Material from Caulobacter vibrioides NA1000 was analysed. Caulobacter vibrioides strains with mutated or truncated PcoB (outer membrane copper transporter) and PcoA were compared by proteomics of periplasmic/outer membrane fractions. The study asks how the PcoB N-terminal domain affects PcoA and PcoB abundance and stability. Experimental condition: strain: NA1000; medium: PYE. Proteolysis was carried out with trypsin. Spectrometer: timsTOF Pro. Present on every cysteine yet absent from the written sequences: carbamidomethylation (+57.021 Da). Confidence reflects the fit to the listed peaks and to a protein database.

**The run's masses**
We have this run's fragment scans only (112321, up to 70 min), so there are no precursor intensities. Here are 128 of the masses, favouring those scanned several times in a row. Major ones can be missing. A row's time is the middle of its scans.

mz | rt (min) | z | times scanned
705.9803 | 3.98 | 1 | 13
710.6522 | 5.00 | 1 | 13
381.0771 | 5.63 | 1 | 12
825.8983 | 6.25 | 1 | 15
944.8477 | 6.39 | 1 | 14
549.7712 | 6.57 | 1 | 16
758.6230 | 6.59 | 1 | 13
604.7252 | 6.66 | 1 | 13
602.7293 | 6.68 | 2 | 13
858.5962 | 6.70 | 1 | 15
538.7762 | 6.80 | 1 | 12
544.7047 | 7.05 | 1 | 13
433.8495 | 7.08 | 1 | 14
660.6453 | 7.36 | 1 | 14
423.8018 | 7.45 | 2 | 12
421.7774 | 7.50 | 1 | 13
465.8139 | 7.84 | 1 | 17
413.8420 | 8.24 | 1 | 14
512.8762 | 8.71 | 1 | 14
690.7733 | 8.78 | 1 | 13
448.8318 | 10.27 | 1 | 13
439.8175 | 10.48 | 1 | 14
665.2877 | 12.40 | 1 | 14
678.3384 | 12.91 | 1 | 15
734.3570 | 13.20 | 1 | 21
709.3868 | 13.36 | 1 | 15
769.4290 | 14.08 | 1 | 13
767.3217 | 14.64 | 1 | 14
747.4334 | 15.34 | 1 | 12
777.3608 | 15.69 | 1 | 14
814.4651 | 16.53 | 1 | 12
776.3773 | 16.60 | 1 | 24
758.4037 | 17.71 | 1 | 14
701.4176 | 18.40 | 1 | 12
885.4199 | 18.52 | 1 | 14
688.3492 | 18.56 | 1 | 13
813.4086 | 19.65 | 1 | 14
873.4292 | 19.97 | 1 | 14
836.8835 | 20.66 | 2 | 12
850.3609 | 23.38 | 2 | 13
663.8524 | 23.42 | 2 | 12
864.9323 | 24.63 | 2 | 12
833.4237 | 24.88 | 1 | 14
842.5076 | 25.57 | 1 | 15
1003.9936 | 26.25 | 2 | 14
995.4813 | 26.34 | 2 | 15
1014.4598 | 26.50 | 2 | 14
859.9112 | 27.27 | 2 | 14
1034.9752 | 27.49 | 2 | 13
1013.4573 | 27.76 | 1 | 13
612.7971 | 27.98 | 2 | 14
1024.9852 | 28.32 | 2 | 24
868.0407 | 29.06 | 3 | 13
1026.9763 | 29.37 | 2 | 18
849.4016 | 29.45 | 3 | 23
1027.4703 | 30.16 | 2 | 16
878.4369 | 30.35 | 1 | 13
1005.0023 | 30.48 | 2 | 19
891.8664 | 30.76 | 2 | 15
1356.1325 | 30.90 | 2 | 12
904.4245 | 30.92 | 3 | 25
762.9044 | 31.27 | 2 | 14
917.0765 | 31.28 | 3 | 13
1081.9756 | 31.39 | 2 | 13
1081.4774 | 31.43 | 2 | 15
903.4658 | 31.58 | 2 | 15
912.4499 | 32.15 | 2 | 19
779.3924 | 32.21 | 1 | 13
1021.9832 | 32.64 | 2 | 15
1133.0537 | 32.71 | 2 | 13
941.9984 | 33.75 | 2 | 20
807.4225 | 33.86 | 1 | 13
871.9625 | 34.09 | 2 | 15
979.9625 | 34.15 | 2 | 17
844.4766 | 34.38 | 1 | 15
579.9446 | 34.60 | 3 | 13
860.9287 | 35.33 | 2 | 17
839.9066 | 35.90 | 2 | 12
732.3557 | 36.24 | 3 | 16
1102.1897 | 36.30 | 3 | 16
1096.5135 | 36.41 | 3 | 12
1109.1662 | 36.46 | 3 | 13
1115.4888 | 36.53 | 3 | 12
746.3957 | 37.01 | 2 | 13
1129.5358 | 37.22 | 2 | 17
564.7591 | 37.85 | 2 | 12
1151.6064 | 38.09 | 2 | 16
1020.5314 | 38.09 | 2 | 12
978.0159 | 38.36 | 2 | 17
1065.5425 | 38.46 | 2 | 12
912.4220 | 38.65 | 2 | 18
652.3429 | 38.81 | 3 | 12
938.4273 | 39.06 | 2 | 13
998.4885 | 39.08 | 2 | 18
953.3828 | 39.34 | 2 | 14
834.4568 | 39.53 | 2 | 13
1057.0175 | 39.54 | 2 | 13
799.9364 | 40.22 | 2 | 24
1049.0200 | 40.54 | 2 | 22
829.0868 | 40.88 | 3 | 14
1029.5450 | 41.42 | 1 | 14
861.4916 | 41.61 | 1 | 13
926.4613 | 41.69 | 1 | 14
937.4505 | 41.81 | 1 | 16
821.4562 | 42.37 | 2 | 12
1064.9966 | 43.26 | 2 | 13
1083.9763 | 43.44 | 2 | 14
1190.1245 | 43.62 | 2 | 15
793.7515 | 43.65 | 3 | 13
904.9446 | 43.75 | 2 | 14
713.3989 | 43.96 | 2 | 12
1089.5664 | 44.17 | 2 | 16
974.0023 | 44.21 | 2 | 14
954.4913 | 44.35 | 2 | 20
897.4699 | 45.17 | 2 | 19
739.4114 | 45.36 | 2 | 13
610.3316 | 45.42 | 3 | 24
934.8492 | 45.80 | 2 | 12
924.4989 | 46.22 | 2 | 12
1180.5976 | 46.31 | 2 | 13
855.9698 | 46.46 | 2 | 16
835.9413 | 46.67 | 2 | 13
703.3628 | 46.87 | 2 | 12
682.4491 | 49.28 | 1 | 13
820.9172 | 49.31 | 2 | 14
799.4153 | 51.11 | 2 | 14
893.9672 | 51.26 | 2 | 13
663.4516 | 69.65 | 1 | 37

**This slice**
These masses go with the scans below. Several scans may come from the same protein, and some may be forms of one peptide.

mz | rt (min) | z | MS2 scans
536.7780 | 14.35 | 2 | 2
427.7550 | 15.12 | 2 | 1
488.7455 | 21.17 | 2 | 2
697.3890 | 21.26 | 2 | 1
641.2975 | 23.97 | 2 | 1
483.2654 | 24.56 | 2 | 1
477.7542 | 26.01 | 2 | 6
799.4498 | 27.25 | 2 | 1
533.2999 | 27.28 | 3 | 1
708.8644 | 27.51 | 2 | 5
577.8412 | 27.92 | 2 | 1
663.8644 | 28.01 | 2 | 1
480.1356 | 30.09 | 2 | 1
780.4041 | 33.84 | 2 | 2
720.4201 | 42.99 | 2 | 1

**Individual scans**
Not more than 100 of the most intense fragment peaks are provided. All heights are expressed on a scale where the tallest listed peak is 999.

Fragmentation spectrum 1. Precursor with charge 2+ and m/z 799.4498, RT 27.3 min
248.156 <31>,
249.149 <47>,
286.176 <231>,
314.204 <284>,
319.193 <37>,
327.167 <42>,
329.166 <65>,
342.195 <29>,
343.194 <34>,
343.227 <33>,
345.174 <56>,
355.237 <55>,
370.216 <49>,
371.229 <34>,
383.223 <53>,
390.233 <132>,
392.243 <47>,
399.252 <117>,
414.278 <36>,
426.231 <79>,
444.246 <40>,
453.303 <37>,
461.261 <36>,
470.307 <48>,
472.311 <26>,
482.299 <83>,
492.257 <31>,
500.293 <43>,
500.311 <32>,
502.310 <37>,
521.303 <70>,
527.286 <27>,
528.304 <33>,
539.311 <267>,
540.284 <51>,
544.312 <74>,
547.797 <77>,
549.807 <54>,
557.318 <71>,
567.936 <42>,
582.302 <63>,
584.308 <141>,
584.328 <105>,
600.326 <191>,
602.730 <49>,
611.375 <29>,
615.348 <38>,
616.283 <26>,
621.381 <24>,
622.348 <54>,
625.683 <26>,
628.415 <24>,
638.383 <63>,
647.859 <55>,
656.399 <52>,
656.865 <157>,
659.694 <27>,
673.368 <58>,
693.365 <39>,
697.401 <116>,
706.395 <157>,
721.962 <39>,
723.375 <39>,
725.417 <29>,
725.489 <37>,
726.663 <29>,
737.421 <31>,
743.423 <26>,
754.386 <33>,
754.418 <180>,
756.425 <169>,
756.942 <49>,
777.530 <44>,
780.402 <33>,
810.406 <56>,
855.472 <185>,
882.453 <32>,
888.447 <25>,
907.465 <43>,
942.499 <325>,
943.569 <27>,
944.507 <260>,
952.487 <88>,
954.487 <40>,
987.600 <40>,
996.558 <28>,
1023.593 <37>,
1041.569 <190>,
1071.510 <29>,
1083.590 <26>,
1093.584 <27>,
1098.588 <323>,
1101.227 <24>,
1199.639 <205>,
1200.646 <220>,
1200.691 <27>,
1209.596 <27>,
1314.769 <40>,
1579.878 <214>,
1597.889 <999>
Peaks accounted for: 1597.889 is precursor, 942.499 is y10, 1098.588 is y12, 314.204 is int VIT, 539.311 is b6-18, 286.176 is b3, 1200.646 is y13 iso1, 1199.639 is y13, 600.326 is y13^2, 1041.569 is y11, 855.472 is y9, 754.418 is y8, 656.865 is y14^2, 706.395 is y15^2, 584.308 is y6, 390.233 is y4, 399.252 is b4, 697.401 is y7, 482.299 is b5-18, 557.318 is b6, 638.383 is b7-18, 345.174 is int TGVS, 647.859 is y14-18^2, 549.807 is y12^2, 656.399 is b7, 319.193 is y3, 371.229 is int VITG, 500.311 is b5, 248.156 is y2, 725.417 is b8-18, 996.558 is b11-18, 527.286 is y5, 472.311 is a5, 743.423 is b8
Ranked matches:
* SVVITGVSTGIGHAATK (confidence 99%)
Protein: 11-cis retinol dehydrogenase (CCNA_02954, A0A0H3CB30)

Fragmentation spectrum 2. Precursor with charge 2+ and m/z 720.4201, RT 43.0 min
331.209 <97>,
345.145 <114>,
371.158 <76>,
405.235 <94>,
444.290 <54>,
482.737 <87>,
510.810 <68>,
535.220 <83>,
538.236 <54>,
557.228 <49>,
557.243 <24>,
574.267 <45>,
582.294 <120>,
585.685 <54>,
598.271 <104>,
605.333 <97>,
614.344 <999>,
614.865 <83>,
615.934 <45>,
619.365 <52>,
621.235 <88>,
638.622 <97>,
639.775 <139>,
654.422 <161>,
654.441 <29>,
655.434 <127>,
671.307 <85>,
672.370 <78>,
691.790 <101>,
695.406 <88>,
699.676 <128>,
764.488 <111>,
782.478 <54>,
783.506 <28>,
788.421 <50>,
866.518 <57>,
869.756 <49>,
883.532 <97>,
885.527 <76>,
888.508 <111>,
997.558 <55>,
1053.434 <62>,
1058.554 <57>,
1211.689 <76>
Peaks accounted for: no ion series assigned
Ranked matches: no confident match

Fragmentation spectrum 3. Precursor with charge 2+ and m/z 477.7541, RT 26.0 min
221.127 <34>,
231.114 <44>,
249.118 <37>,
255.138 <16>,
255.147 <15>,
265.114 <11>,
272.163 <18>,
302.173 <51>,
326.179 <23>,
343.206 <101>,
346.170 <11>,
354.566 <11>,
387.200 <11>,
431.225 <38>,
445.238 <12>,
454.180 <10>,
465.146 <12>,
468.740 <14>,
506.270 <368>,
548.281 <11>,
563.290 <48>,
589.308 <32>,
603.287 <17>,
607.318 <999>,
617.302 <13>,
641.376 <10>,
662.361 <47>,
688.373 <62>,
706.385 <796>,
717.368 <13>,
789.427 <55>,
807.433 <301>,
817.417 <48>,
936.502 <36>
Peaks accounted for: no ion series assigned
Ranked matches: unassigned

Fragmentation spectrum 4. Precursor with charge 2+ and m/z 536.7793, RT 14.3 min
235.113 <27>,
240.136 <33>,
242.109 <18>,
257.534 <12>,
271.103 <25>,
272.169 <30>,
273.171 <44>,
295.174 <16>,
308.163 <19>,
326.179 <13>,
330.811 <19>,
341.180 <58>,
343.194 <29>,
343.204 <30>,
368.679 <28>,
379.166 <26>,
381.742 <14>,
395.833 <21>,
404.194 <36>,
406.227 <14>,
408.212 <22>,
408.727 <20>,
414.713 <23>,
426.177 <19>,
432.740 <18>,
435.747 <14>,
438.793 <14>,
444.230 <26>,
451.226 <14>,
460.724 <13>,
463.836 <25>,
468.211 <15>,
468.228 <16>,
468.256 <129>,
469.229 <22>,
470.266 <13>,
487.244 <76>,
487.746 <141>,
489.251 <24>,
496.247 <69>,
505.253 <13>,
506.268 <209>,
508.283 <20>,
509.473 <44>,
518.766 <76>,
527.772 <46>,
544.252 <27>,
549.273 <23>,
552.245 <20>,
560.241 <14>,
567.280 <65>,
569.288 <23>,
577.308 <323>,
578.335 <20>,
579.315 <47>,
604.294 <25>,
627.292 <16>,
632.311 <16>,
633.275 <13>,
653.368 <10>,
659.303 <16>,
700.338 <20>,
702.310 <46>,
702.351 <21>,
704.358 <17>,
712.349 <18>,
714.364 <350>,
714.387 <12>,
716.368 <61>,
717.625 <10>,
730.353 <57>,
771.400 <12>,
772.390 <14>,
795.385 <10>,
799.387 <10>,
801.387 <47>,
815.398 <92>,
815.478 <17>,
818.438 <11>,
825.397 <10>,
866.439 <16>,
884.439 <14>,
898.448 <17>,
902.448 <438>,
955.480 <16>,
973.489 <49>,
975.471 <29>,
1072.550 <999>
Peaks accounted for: 1072.550 is precursor, 902.448 is y8, 714.364 is y6, 577.308 is y5, 506.268 is y4, 468.256 is a5, 487.244 is y9^2, 496.247 is b5, 567.280 is b6, 341.180 is b4-18, 730.353 is b7, 973.489 is y9, 801.387 is b8, 527.772 is precursor-18^2, 240.136 is b3-18, 272.169 is y2, 343.204 is y3, 489.251 is y4-17, 549.273 is b6-18, 408.212 is y7^2, 702.351 is a7, 712.349 is b7-18, 898.448 is b9, 955.480 is y9-18, 884.439 is y8-18, 326.179 is y3-17
Ranked matches:
* VASTHAYAPR (confidence 99%)
Protein: Acetolactate synthase (CCNA_02185, A0A0H3CA17)

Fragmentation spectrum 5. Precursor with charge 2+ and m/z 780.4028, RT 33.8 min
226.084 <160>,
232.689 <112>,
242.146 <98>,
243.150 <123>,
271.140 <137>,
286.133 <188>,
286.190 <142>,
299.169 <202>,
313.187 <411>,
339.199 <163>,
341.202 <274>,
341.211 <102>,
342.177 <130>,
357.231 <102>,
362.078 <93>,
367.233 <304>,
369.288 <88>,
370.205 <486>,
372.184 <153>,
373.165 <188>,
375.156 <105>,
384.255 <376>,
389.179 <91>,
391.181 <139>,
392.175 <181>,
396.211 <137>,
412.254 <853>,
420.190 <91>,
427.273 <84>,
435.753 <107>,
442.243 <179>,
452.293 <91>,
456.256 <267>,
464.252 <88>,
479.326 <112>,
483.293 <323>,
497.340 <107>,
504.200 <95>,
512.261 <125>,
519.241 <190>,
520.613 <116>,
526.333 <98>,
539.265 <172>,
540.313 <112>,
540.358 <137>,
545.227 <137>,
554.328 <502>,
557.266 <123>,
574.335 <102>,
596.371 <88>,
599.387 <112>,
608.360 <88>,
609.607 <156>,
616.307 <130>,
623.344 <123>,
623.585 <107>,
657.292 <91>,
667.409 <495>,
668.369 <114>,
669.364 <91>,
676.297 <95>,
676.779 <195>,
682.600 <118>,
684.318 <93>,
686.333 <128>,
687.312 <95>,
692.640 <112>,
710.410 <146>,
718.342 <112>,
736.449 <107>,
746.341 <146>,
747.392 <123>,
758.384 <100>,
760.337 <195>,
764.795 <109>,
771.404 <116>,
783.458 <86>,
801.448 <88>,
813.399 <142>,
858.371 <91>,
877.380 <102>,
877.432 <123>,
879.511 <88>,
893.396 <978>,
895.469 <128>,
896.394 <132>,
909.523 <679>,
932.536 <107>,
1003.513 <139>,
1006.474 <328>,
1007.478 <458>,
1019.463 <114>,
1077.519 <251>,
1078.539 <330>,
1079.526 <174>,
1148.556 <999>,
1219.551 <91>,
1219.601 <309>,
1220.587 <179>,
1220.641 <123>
Peaks accounted for: 1148.556 is y10, 893.396 is y7, 412.254 is b5, 554.328 is b7, 667.409 is b8, 370.205 is int AALN, 313.187 is int VAAA, 1006.474 is y8, 483.293 is b6, 1219.601 is y11, 1077.519 is y9, 299.169 is int ALN, 519.241 is y4, 373.165 is y3-18, 539.265 is y9^2, 372.184 is int QDK, 391.181 is y3, 771.404 is precursor-18^2, 242.146 is b3, 526.333 is a7, 389.179 is int PYQ
Ranked matches:
* GAIVAAALNPYQDKE (confidence 99%)
Protein: NAD(P) transhydrogenase subunit alpha part 1 (CCNA_03414, A0A0H3CC88)

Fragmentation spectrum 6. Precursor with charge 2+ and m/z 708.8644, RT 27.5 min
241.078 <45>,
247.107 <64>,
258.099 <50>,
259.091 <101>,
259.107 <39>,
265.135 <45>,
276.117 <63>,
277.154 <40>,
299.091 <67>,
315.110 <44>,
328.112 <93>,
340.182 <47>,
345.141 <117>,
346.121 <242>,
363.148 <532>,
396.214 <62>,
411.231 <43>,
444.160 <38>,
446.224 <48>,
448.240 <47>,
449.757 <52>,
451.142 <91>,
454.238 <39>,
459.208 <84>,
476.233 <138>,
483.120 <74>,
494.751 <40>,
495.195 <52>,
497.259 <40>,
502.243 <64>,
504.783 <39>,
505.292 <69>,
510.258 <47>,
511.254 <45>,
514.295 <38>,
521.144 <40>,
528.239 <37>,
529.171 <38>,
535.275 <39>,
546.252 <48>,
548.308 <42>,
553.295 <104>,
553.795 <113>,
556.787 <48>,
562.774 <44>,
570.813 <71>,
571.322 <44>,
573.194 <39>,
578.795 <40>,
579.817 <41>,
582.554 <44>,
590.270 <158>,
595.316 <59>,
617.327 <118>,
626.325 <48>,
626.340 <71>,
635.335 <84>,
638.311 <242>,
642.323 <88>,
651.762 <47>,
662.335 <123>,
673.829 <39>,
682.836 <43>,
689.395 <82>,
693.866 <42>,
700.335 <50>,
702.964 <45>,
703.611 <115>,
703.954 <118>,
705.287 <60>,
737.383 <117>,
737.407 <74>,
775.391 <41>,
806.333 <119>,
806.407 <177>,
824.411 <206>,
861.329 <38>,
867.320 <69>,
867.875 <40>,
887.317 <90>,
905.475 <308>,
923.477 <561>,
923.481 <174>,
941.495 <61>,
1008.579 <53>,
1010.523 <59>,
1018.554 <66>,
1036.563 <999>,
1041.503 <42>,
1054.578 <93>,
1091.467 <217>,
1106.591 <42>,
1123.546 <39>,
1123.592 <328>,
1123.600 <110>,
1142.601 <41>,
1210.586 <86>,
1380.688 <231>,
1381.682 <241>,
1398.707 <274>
Peaks accounted for: no ion series assigned
Ranked matches: no peptide assigned

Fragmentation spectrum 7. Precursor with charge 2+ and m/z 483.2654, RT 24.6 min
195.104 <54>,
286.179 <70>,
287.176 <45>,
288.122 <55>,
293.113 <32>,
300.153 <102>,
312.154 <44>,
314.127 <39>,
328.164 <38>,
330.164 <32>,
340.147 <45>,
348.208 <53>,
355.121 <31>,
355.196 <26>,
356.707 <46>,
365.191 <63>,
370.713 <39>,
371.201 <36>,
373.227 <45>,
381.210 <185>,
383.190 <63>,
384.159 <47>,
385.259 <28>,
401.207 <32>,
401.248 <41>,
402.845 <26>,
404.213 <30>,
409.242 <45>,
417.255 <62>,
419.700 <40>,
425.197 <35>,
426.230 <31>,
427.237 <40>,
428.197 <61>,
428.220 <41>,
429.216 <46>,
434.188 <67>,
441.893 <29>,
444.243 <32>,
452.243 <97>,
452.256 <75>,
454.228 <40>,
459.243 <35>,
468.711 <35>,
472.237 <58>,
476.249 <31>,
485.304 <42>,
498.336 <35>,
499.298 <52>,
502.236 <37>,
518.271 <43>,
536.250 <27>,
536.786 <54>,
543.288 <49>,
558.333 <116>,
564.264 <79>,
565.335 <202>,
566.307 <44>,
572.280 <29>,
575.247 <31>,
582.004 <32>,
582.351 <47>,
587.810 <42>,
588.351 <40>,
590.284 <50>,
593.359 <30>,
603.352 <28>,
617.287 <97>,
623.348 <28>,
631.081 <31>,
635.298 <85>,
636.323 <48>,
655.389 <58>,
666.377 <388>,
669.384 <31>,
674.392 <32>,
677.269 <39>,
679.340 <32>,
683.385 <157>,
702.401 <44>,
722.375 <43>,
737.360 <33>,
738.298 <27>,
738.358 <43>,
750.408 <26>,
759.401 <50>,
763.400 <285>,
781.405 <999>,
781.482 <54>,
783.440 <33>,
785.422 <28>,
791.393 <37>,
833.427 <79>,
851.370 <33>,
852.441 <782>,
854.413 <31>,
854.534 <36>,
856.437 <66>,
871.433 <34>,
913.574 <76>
Peaks accounted for: 781.405 is y7, 852.441 is y8, 666.377 is y6, 763.400 is y7-18, 565.335 is y5, 381.210 is y3, 300.153 is b3, 452.256 is y4, 383.190 is b4-18, 312.154 is int DTL-18, 330.164 is int DTL, 401.207 is b4
Ranked matches:
* LADTLAYAK (confidence 99%)
Protein: Arabinose-5-phosphate isomerase (CCNA_02346, A0A0H3CA79)

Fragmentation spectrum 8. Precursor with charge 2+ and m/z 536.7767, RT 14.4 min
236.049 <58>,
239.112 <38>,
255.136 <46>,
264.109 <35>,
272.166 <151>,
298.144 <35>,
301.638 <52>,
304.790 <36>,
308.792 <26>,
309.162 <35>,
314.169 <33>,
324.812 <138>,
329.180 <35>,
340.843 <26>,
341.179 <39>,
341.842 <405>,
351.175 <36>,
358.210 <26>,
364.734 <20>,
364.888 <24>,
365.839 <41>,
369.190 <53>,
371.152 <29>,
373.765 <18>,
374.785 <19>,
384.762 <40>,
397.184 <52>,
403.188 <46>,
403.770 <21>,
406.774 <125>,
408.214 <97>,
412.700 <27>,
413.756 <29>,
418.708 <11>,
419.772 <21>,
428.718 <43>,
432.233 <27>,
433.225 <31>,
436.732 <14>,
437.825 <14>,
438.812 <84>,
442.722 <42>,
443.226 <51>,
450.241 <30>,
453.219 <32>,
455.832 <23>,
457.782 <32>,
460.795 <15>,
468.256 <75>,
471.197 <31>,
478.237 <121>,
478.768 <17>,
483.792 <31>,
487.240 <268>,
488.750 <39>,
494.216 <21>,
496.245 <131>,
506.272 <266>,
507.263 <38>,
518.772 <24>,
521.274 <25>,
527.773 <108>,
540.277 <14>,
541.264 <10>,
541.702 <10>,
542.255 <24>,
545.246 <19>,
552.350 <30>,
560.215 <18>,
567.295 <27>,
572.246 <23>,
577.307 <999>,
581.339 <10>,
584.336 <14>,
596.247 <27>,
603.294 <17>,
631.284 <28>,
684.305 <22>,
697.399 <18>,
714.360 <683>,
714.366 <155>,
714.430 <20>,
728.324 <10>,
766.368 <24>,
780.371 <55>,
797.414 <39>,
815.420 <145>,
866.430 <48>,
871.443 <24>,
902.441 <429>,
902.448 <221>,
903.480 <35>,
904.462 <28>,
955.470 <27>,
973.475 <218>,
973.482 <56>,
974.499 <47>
Same precursor as scan 4 and at about the same time. Shared peaks include scan 4's y2, y4, y5, y6, y7^2, y8, y9 and y9^2.
Peaks accounted for: 577.307 is y5, 487.240 is y9^2, 506.272 is y4, 902.448 is y8, 714.366 is y6, 272.166 is y2, 815.420 is y7, 496.245 is b5, 478.237 is b5-18, 527.773 is precursor-18^2, 408.214 is y7^2, 468.256 is a5, 973.482 is y9, 397.184 is int ASTH, 442.722 is y8-18^2, 797.414 is y7-18, 341.179 is b4-18, 239.112 is int TH, 567.295 is b6, 955.470 is y9-18
Ranked matches:
* VASTHAYAPR (confidence 99%)
Protein: Acetolactate synthase (CCNA_02185, A0A0H3CA17)

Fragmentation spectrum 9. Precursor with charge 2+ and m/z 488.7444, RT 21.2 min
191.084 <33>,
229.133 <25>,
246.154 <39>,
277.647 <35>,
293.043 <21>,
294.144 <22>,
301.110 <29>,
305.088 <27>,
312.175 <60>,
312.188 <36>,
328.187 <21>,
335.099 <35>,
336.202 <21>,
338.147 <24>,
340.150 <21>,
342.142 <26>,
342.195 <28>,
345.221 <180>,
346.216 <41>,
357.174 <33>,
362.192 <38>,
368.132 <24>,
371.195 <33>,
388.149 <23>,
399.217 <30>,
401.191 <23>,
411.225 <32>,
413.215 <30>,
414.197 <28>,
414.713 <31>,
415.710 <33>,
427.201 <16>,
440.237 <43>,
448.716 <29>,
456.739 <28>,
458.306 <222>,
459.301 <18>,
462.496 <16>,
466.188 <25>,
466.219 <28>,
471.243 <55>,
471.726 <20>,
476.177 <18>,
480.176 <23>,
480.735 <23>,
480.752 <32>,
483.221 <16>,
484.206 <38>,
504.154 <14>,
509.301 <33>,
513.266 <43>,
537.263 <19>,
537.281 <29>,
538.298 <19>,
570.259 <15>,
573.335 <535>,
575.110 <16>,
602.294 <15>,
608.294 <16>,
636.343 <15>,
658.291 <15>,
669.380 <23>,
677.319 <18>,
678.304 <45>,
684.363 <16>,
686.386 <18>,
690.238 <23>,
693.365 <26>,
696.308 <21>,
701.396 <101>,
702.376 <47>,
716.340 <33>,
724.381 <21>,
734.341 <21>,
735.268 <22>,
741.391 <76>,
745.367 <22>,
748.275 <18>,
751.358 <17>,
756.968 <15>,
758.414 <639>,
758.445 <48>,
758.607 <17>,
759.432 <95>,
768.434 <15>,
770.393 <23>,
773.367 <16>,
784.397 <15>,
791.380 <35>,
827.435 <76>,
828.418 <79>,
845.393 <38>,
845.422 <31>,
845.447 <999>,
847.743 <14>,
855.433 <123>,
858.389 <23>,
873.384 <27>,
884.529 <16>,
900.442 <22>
Peaks accounted for: 845.447 is y8, 758.414 is y7, 573.335 is y5, 458.306 is y4, 345.221 is y3, 701.396 is y6, 828.418 is y8-17, 827.435 is y8-18, 741.391 is y7-17, 246.154 is y2, 191.084 is a2, 357.174 is int QDL, 371.195 is y7-17^2, 414.713 is y8-17^2, 342.195 is y6-18^2, 414.197 is int GQDL, 229.133 is y2-17, 388.149 is int SGQD, 328.187 is int DLV, 684.363 is y6-17
Ranked matches:
* MSGQDLVAR (confidence 99%)
Protein: Two-component response regulator FixJ (fixJ, A0A0H3C6K9)

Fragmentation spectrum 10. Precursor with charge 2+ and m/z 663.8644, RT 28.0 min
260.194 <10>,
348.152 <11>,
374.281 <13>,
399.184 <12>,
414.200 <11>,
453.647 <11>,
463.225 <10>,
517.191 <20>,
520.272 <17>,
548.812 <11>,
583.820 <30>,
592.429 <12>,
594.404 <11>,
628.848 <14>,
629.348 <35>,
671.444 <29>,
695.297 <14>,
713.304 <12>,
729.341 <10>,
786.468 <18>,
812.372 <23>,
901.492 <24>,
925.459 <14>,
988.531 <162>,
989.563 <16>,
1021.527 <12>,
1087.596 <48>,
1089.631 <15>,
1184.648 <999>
Peaks accounted for: 1184.648 is y11, 988.531 is y9, 1087.596 is y10, 583.820 is y11-18^2, 671.444 is y6, 901.492 is y8, 786.468 is y7, 399.184 is int PVSD, 414.200 is int DQAV, 260.194 is y2
Ranked matches:
* AAPVSDDQAVILK (confidence 99%)
Protein: Two-component response regulator FixJ (fixJ, A0A0H3C6K9)

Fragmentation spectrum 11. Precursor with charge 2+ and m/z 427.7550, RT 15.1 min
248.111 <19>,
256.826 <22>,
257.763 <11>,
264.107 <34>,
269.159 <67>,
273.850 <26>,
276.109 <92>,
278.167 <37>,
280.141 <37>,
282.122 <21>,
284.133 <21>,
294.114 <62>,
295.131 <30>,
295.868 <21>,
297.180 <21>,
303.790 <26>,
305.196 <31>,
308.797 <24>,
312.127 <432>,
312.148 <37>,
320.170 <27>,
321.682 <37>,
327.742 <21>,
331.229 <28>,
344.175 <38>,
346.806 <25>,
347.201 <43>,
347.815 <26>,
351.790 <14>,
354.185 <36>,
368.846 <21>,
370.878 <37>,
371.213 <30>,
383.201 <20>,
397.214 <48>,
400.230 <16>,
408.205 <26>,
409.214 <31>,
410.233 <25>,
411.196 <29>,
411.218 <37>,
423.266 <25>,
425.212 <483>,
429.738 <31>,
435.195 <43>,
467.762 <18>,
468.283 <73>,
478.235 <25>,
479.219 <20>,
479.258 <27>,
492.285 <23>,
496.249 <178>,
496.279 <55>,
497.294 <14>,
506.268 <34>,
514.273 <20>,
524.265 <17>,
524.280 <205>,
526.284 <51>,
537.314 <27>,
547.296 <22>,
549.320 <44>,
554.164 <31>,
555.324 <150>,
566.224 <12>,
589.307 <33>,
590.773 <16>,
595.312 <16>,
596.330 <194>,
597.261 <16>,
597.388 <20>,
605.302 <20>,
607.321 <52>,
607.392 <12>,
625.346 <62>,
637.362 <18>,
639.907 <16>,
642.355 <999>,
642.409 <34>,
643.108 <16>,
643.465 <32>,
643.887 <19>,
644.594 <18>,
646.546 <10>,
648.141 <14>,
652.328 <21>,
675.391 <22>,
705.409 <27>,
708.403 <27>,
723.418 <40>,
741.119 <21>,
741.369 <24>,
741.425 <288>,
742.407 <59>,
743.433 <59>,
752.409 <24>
Peaks accounted for: 642.355 is y6, 425.212 is int SSHI, 312.127 is int SSH, 741.425 is y7, 524.280 is b5, 555.324 is y5, 269.159 is y5-18^2, 723.418 is y7-18, 278.167 is y5^2, 321.682 is y6^2, 506.268 is b5-18, 371.213 is y7^2, 411.196 is int VSSH, 331.229 is y3, 708.403 is b7, 537.314 is y5-18, 637.362 is b6
Ranked matches:
* LVSSHIAK (confidence 98%)
Protein: NAD(P) transhydrogenase subunit alpha part 1 (CCNA_03414, A0A0H3CC88)

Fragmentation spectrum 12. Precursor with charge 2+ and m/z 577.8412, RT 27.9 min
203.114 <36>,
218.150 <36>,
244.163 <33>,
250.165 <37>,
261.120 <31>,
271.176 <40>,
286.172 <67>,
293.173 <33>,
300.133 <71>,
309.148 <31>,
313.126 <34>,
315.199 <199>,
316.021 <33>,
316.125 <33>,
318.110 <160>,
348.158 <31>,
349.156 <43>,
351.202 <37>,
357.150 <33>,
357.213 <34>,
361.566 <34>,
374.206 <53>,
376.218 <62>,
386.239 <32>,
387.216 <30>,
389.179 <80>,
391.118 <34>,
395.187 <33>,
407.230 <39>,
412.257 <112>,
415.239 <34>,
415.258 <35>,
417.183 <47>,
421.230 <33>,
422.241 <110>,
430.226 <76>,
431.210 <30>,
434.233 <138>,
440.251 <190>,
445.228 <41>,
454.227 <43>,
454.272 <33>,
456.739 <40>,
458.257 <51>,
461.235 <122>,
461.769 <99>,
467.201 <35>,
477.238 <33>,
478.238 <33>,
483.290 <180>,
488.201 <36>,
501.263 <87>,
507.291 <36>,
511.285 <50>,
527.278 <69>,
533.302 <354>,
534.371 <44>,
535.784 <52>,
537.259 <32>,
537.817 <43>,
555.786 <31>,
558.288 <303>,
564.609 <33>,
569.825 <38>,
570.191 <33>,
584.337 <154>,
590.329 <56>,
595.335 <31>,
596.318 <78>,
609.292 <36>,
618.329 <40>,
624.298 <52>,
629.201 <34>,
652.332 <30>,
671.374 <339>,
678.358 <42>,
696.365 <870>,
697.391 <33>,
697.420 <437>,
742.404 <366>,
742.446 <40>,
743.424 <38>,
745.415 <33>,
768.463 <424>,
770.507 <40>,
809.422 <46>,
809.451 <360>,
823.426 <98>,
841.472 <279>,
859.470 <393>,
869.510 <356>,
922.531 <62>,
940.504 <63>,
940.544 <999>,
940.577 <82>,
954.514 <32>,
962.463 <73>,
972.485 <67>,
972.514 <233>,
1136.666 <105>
Peaks accounted for: 940.544 is y10, 697.420 is y7, 768.463 is y8, 869.510 is y9, 315.199 is y3, 440.251 is b5-18, 483.290 is y5, 584.337 is y6, 412.257 is y4, 461.769 is y10-18^2, 286.172 is b3, 376.218 is y8-17^2, 922.531 is y10-18, 458.257 is b5, 743.424 is b8, 357.213 is int IATA, 244.163 is y2, 387.216 is b4
Ranked matches:
* TIATALTAPAPK (confidence 99%)
Protein: 11-cis retinol dehydrogenase (CCNA_02954, A0A0H3CB30)

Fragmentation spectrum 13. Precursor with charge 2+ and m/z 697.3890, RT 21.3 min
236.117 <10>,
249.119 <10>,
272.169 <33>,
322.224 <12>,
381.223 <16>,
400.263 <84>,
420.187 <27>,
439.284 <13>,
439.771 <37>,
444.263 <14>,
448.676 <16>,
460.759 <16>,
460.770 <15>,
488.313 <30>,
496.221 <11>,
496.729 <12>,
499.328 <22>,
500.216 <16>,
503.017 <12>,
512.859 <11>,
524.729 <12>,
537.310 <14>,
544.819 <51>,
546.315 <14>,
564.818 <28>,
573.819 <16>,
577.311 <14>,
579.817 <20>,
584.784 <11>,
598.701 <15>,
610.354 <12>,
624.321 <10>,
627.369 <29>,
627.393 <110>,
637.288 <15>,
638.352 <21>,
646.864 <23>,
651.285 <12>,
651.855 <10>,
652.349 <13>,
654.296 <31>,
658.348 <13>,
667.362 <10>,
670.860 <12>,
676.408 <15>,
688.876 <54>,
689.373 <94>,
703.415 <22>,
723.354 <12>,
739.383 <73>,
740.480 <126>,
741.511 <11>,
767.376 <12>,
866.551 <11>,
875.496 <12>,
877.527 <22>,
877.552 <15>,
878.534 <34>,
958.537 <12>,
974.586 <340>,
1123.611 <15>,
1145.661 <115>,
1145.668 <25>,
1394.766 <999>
Peaks accounted for: 974.586 is y8, 740.480 is y6, 1145.661 is y10, 627.393 is y5, 400.263 is y3, 739.383 is a7, 688.876 is precursor-17^2, 544.819 is y9^2, 272.169 is y2, 654.296 is b6, 564.818 is y10-17^2, 420.187 is b4, 646.864 is y11^2, 877.527 is y7, 499.328 is y4, 638.352 is y11-17^2, 500.216 is b5-17, 767.376 is b7, 249.119 is b2
Ranked matches:
* TFGNPHIQVKPR (confidence 99%)
Protein: DUF3126 domain-containing protein (CCNA_02732, A0A0H3C9V5)

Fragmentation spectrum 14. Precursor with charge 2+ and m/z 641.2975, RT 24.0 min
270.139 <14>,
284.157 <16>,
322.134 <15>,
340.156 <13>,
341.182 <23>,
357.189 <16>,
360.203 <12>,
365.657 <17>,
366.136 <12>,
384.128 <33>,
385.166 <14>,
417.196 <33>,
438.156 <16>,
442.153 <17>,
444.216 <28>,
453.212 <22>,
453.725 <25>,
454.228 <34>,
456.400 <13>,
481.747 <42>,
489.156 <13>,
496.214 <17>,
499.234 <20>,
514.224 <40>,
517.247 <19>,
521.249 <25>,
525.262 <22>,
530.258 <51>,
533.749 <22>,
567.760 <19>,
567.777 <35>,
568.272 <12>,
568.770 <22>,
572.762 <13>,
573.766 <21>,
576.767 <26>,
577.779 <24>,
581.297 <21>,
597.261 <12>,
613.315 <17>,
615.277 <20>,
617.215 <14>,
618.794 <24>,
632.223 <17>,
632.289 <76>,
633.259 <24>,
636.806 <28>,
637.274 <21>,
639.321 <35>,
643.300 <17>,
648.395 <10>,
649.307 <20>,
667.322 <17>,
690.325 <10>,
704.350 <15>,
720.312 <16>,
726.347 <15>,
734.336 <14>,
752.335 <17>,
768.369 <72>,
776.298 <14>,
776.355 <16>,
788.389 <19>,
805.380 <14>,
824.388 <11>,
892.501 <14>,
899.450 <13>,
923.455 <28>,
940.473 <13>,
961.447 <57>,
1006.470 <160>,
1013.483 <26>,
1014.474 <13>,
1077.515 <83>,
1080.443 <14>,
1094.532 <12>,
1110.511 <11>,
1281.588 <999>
Peaks accounted for: 1281.588 is precursor, 1006.470 is b9, 1077.515 is b10, 632.289 is precursor-18^2, 768.369 is b7, 530.258 is b10-18^2, 514.224 is y5, 567.777 is b11^2, 384.128 is b3, 444.216 is b8-18^2, 1013.483 is y10, 453.212 is b8^2, 649.307 is b6-18, 615.277 is y6, 496.214 is y5-18, 667.322 is b6, 572.762 is y11^2, 597.261 is y6-18
Ranked matches:
* HMDGLLTHTAGE (confidence 99%)
Protein: Arabinose-5-phosphate isomerase (CCNA_02346, A0A0H3CA79)

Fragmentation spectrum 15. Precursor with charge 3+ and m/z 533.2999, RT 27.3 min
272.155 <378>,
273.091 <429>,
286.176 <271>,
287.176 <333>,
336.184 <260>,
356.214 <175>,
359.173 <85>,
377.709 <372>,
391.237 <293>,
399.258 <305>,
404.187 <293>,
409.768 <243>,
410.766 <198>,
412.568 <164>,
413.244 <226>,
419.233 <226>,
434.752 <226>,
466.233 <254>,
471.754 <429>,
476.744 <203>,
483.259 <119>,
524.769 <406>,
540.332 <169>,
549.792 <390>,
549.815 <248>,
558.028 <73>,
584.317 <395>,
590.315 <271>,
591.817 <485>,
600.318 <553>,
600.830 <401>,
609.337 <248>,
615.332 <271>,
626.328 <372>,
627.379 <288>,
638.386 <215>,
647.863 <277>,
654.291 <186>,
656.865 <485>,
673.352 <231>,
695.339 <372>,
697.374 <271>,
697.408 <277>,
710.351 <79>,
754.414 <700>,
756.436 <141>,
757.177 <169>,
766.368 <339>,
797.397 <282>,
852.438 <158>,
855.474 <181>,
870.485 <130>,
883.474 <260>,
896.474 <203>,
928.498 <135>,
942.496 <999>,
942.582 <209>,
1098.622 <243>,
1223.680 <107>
Same neutral mass as scan 1, at another charge and at about the same time. The peaks in common include scan 1's b4, y6, y7, y8, y9, y10, y13^2 and y14^2.
Peaks accounted for: 942.496 is y10, 754.414 is y8, 600.318 is y13^2, 591.817 is y13-17^2, 656.865 is y14^2, 471.754 is y10^2, 584.317 is y6, 549.792 is y12^2, 377.709 is y8^2, 399.258 is b4, 647.863 is y14-18^2, 697.408 is y7, 286.176 is b3, 883.474 is b10-18, 419.233 is y9-18^2, 638.386 is b7-18, 855.474 is y9
Ranked matches:
* SVVITGVSTGIGHAATK (confidence 99%)
Protein: 11-cis retinol dehydrogenase (CCNA_02954, A0A0H3CB30)

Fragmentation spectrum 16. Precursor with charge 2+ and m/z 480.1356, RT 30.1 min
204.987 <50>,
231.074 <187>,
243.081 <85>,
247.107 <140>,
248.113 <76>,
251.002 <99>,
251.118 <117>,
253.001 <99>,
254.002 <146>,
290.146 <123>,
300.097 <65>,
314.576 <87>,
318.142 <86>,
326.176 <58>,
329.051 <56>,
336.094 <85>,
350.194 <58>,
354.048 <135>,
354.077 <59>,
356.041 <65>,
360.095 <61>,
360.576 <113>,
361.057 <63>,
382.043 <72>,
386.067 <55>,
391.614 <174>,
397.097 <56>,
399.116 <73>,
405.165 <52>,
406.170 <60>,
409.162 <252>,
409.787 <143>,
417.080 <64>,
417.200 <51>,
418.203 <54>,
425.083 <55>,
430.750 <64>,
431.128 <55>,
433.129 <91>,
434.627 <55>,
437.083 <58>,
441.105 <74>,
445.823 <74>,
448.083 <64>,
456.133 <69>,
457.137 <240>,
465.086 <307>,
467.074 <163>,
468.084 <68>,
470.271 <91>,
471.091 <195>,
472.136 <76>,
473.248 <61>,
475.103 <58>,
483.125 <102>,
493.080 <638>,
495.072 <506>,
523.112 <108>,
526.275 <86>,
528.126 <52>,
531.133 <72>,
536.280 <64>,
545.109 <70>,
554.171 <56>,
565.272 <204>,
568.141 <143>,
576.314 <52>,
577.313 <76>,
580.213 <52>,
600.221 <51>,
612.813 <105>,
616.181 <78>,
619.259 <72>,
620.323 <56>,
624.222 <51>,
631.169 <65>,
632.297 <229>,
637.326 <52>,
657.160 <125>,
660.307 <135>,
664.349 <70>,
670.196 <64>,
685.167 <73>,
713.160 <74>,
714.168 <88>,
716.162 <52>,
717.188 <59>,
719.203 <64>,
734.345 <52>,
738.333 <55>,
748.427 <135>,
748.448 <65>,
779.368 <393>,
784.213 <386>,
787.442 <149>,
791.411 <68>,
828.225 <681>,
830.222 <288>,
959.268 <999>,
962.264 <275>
Peaks accounted for: no ion series assigned
Ranked matches: no reliable match

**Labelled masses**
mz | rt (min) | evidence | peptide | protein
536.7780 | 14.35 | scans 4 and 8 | VASTHAYAPR | Acetolactate synthase (A0A0H3CA17)
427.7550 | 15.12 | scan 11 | LVSSHIAK | NAD(P) transhydrogenase subunit alpha part 1 (A0A0H3CC88)
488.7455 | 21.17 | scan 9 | MSGQDLVAR | fixJ
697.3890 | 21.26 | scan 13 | TFGNPHIQVKPR | DUF3126 domain-containing protein (A0A0H3C9V5)
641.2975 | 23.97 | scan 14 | HMDGLLTHTAGE | Arabinose-5-phosphate isomerase (A0A0H3CA79)
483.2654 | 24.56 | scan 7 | LADTLAYAK | Arabinose-5-phosphate isomerase (A0A0H3CA79)
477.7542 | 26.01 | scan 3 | unknown | -
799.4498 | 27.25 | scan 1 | SVVITGVSTGIGHAATK | 11-cis retinol dehydrogenase (A0A0H3CB30)
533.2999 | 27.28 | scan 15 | SVVITGVSTGIGHAATK | 11-cis retinol dehydrogenase (A0A0H3CB30)
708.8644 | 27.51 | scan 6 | unknown | -
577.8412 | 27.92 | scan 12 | TIATALTAPAPK | 11-cis retinol dehydrogenase (A0A0H3CB30)
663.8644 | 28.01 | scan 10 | AAPVSDDQAVILK | fixJ
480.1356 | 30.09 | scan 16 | unknown | -
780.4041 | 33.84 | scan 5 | GAIVAAALNPYQDKE | NAD(P) transhydrogenase subunit alpha part 1 (A0A0H3CC88)
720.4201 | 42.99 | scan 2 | unknown | -

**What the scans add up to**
- Scans 1, 12 and 15: 2 peptides of 11-cis retinol dehydrogenase (CCNA_02954, A0A0H3CB30). These scans cover residues 6-22 and 238-249 of its 283 residues.
- Scans 5 and 11: 2 peptides of NAD(P) transhydrogenase subunit alpha part 1 (CCNA_03414, A0A0H3CC88). These scans cover residues 91-105 and 248-255 of its 380 residues.
- Scans 7 and 14: 2 peptides of Arabinose-5-phosphate isomerase (CCNA_02346, A0A0H3CA79). These scans cover residues 106-114 and 254-265 of its 318 residues.
- Scans 9 and 10: 2 peptides of Two-component response regulator FixJ (fixJ, A0A0H3C6K9). These scans cover residues 61-69 and 125-137 of its 202 residues.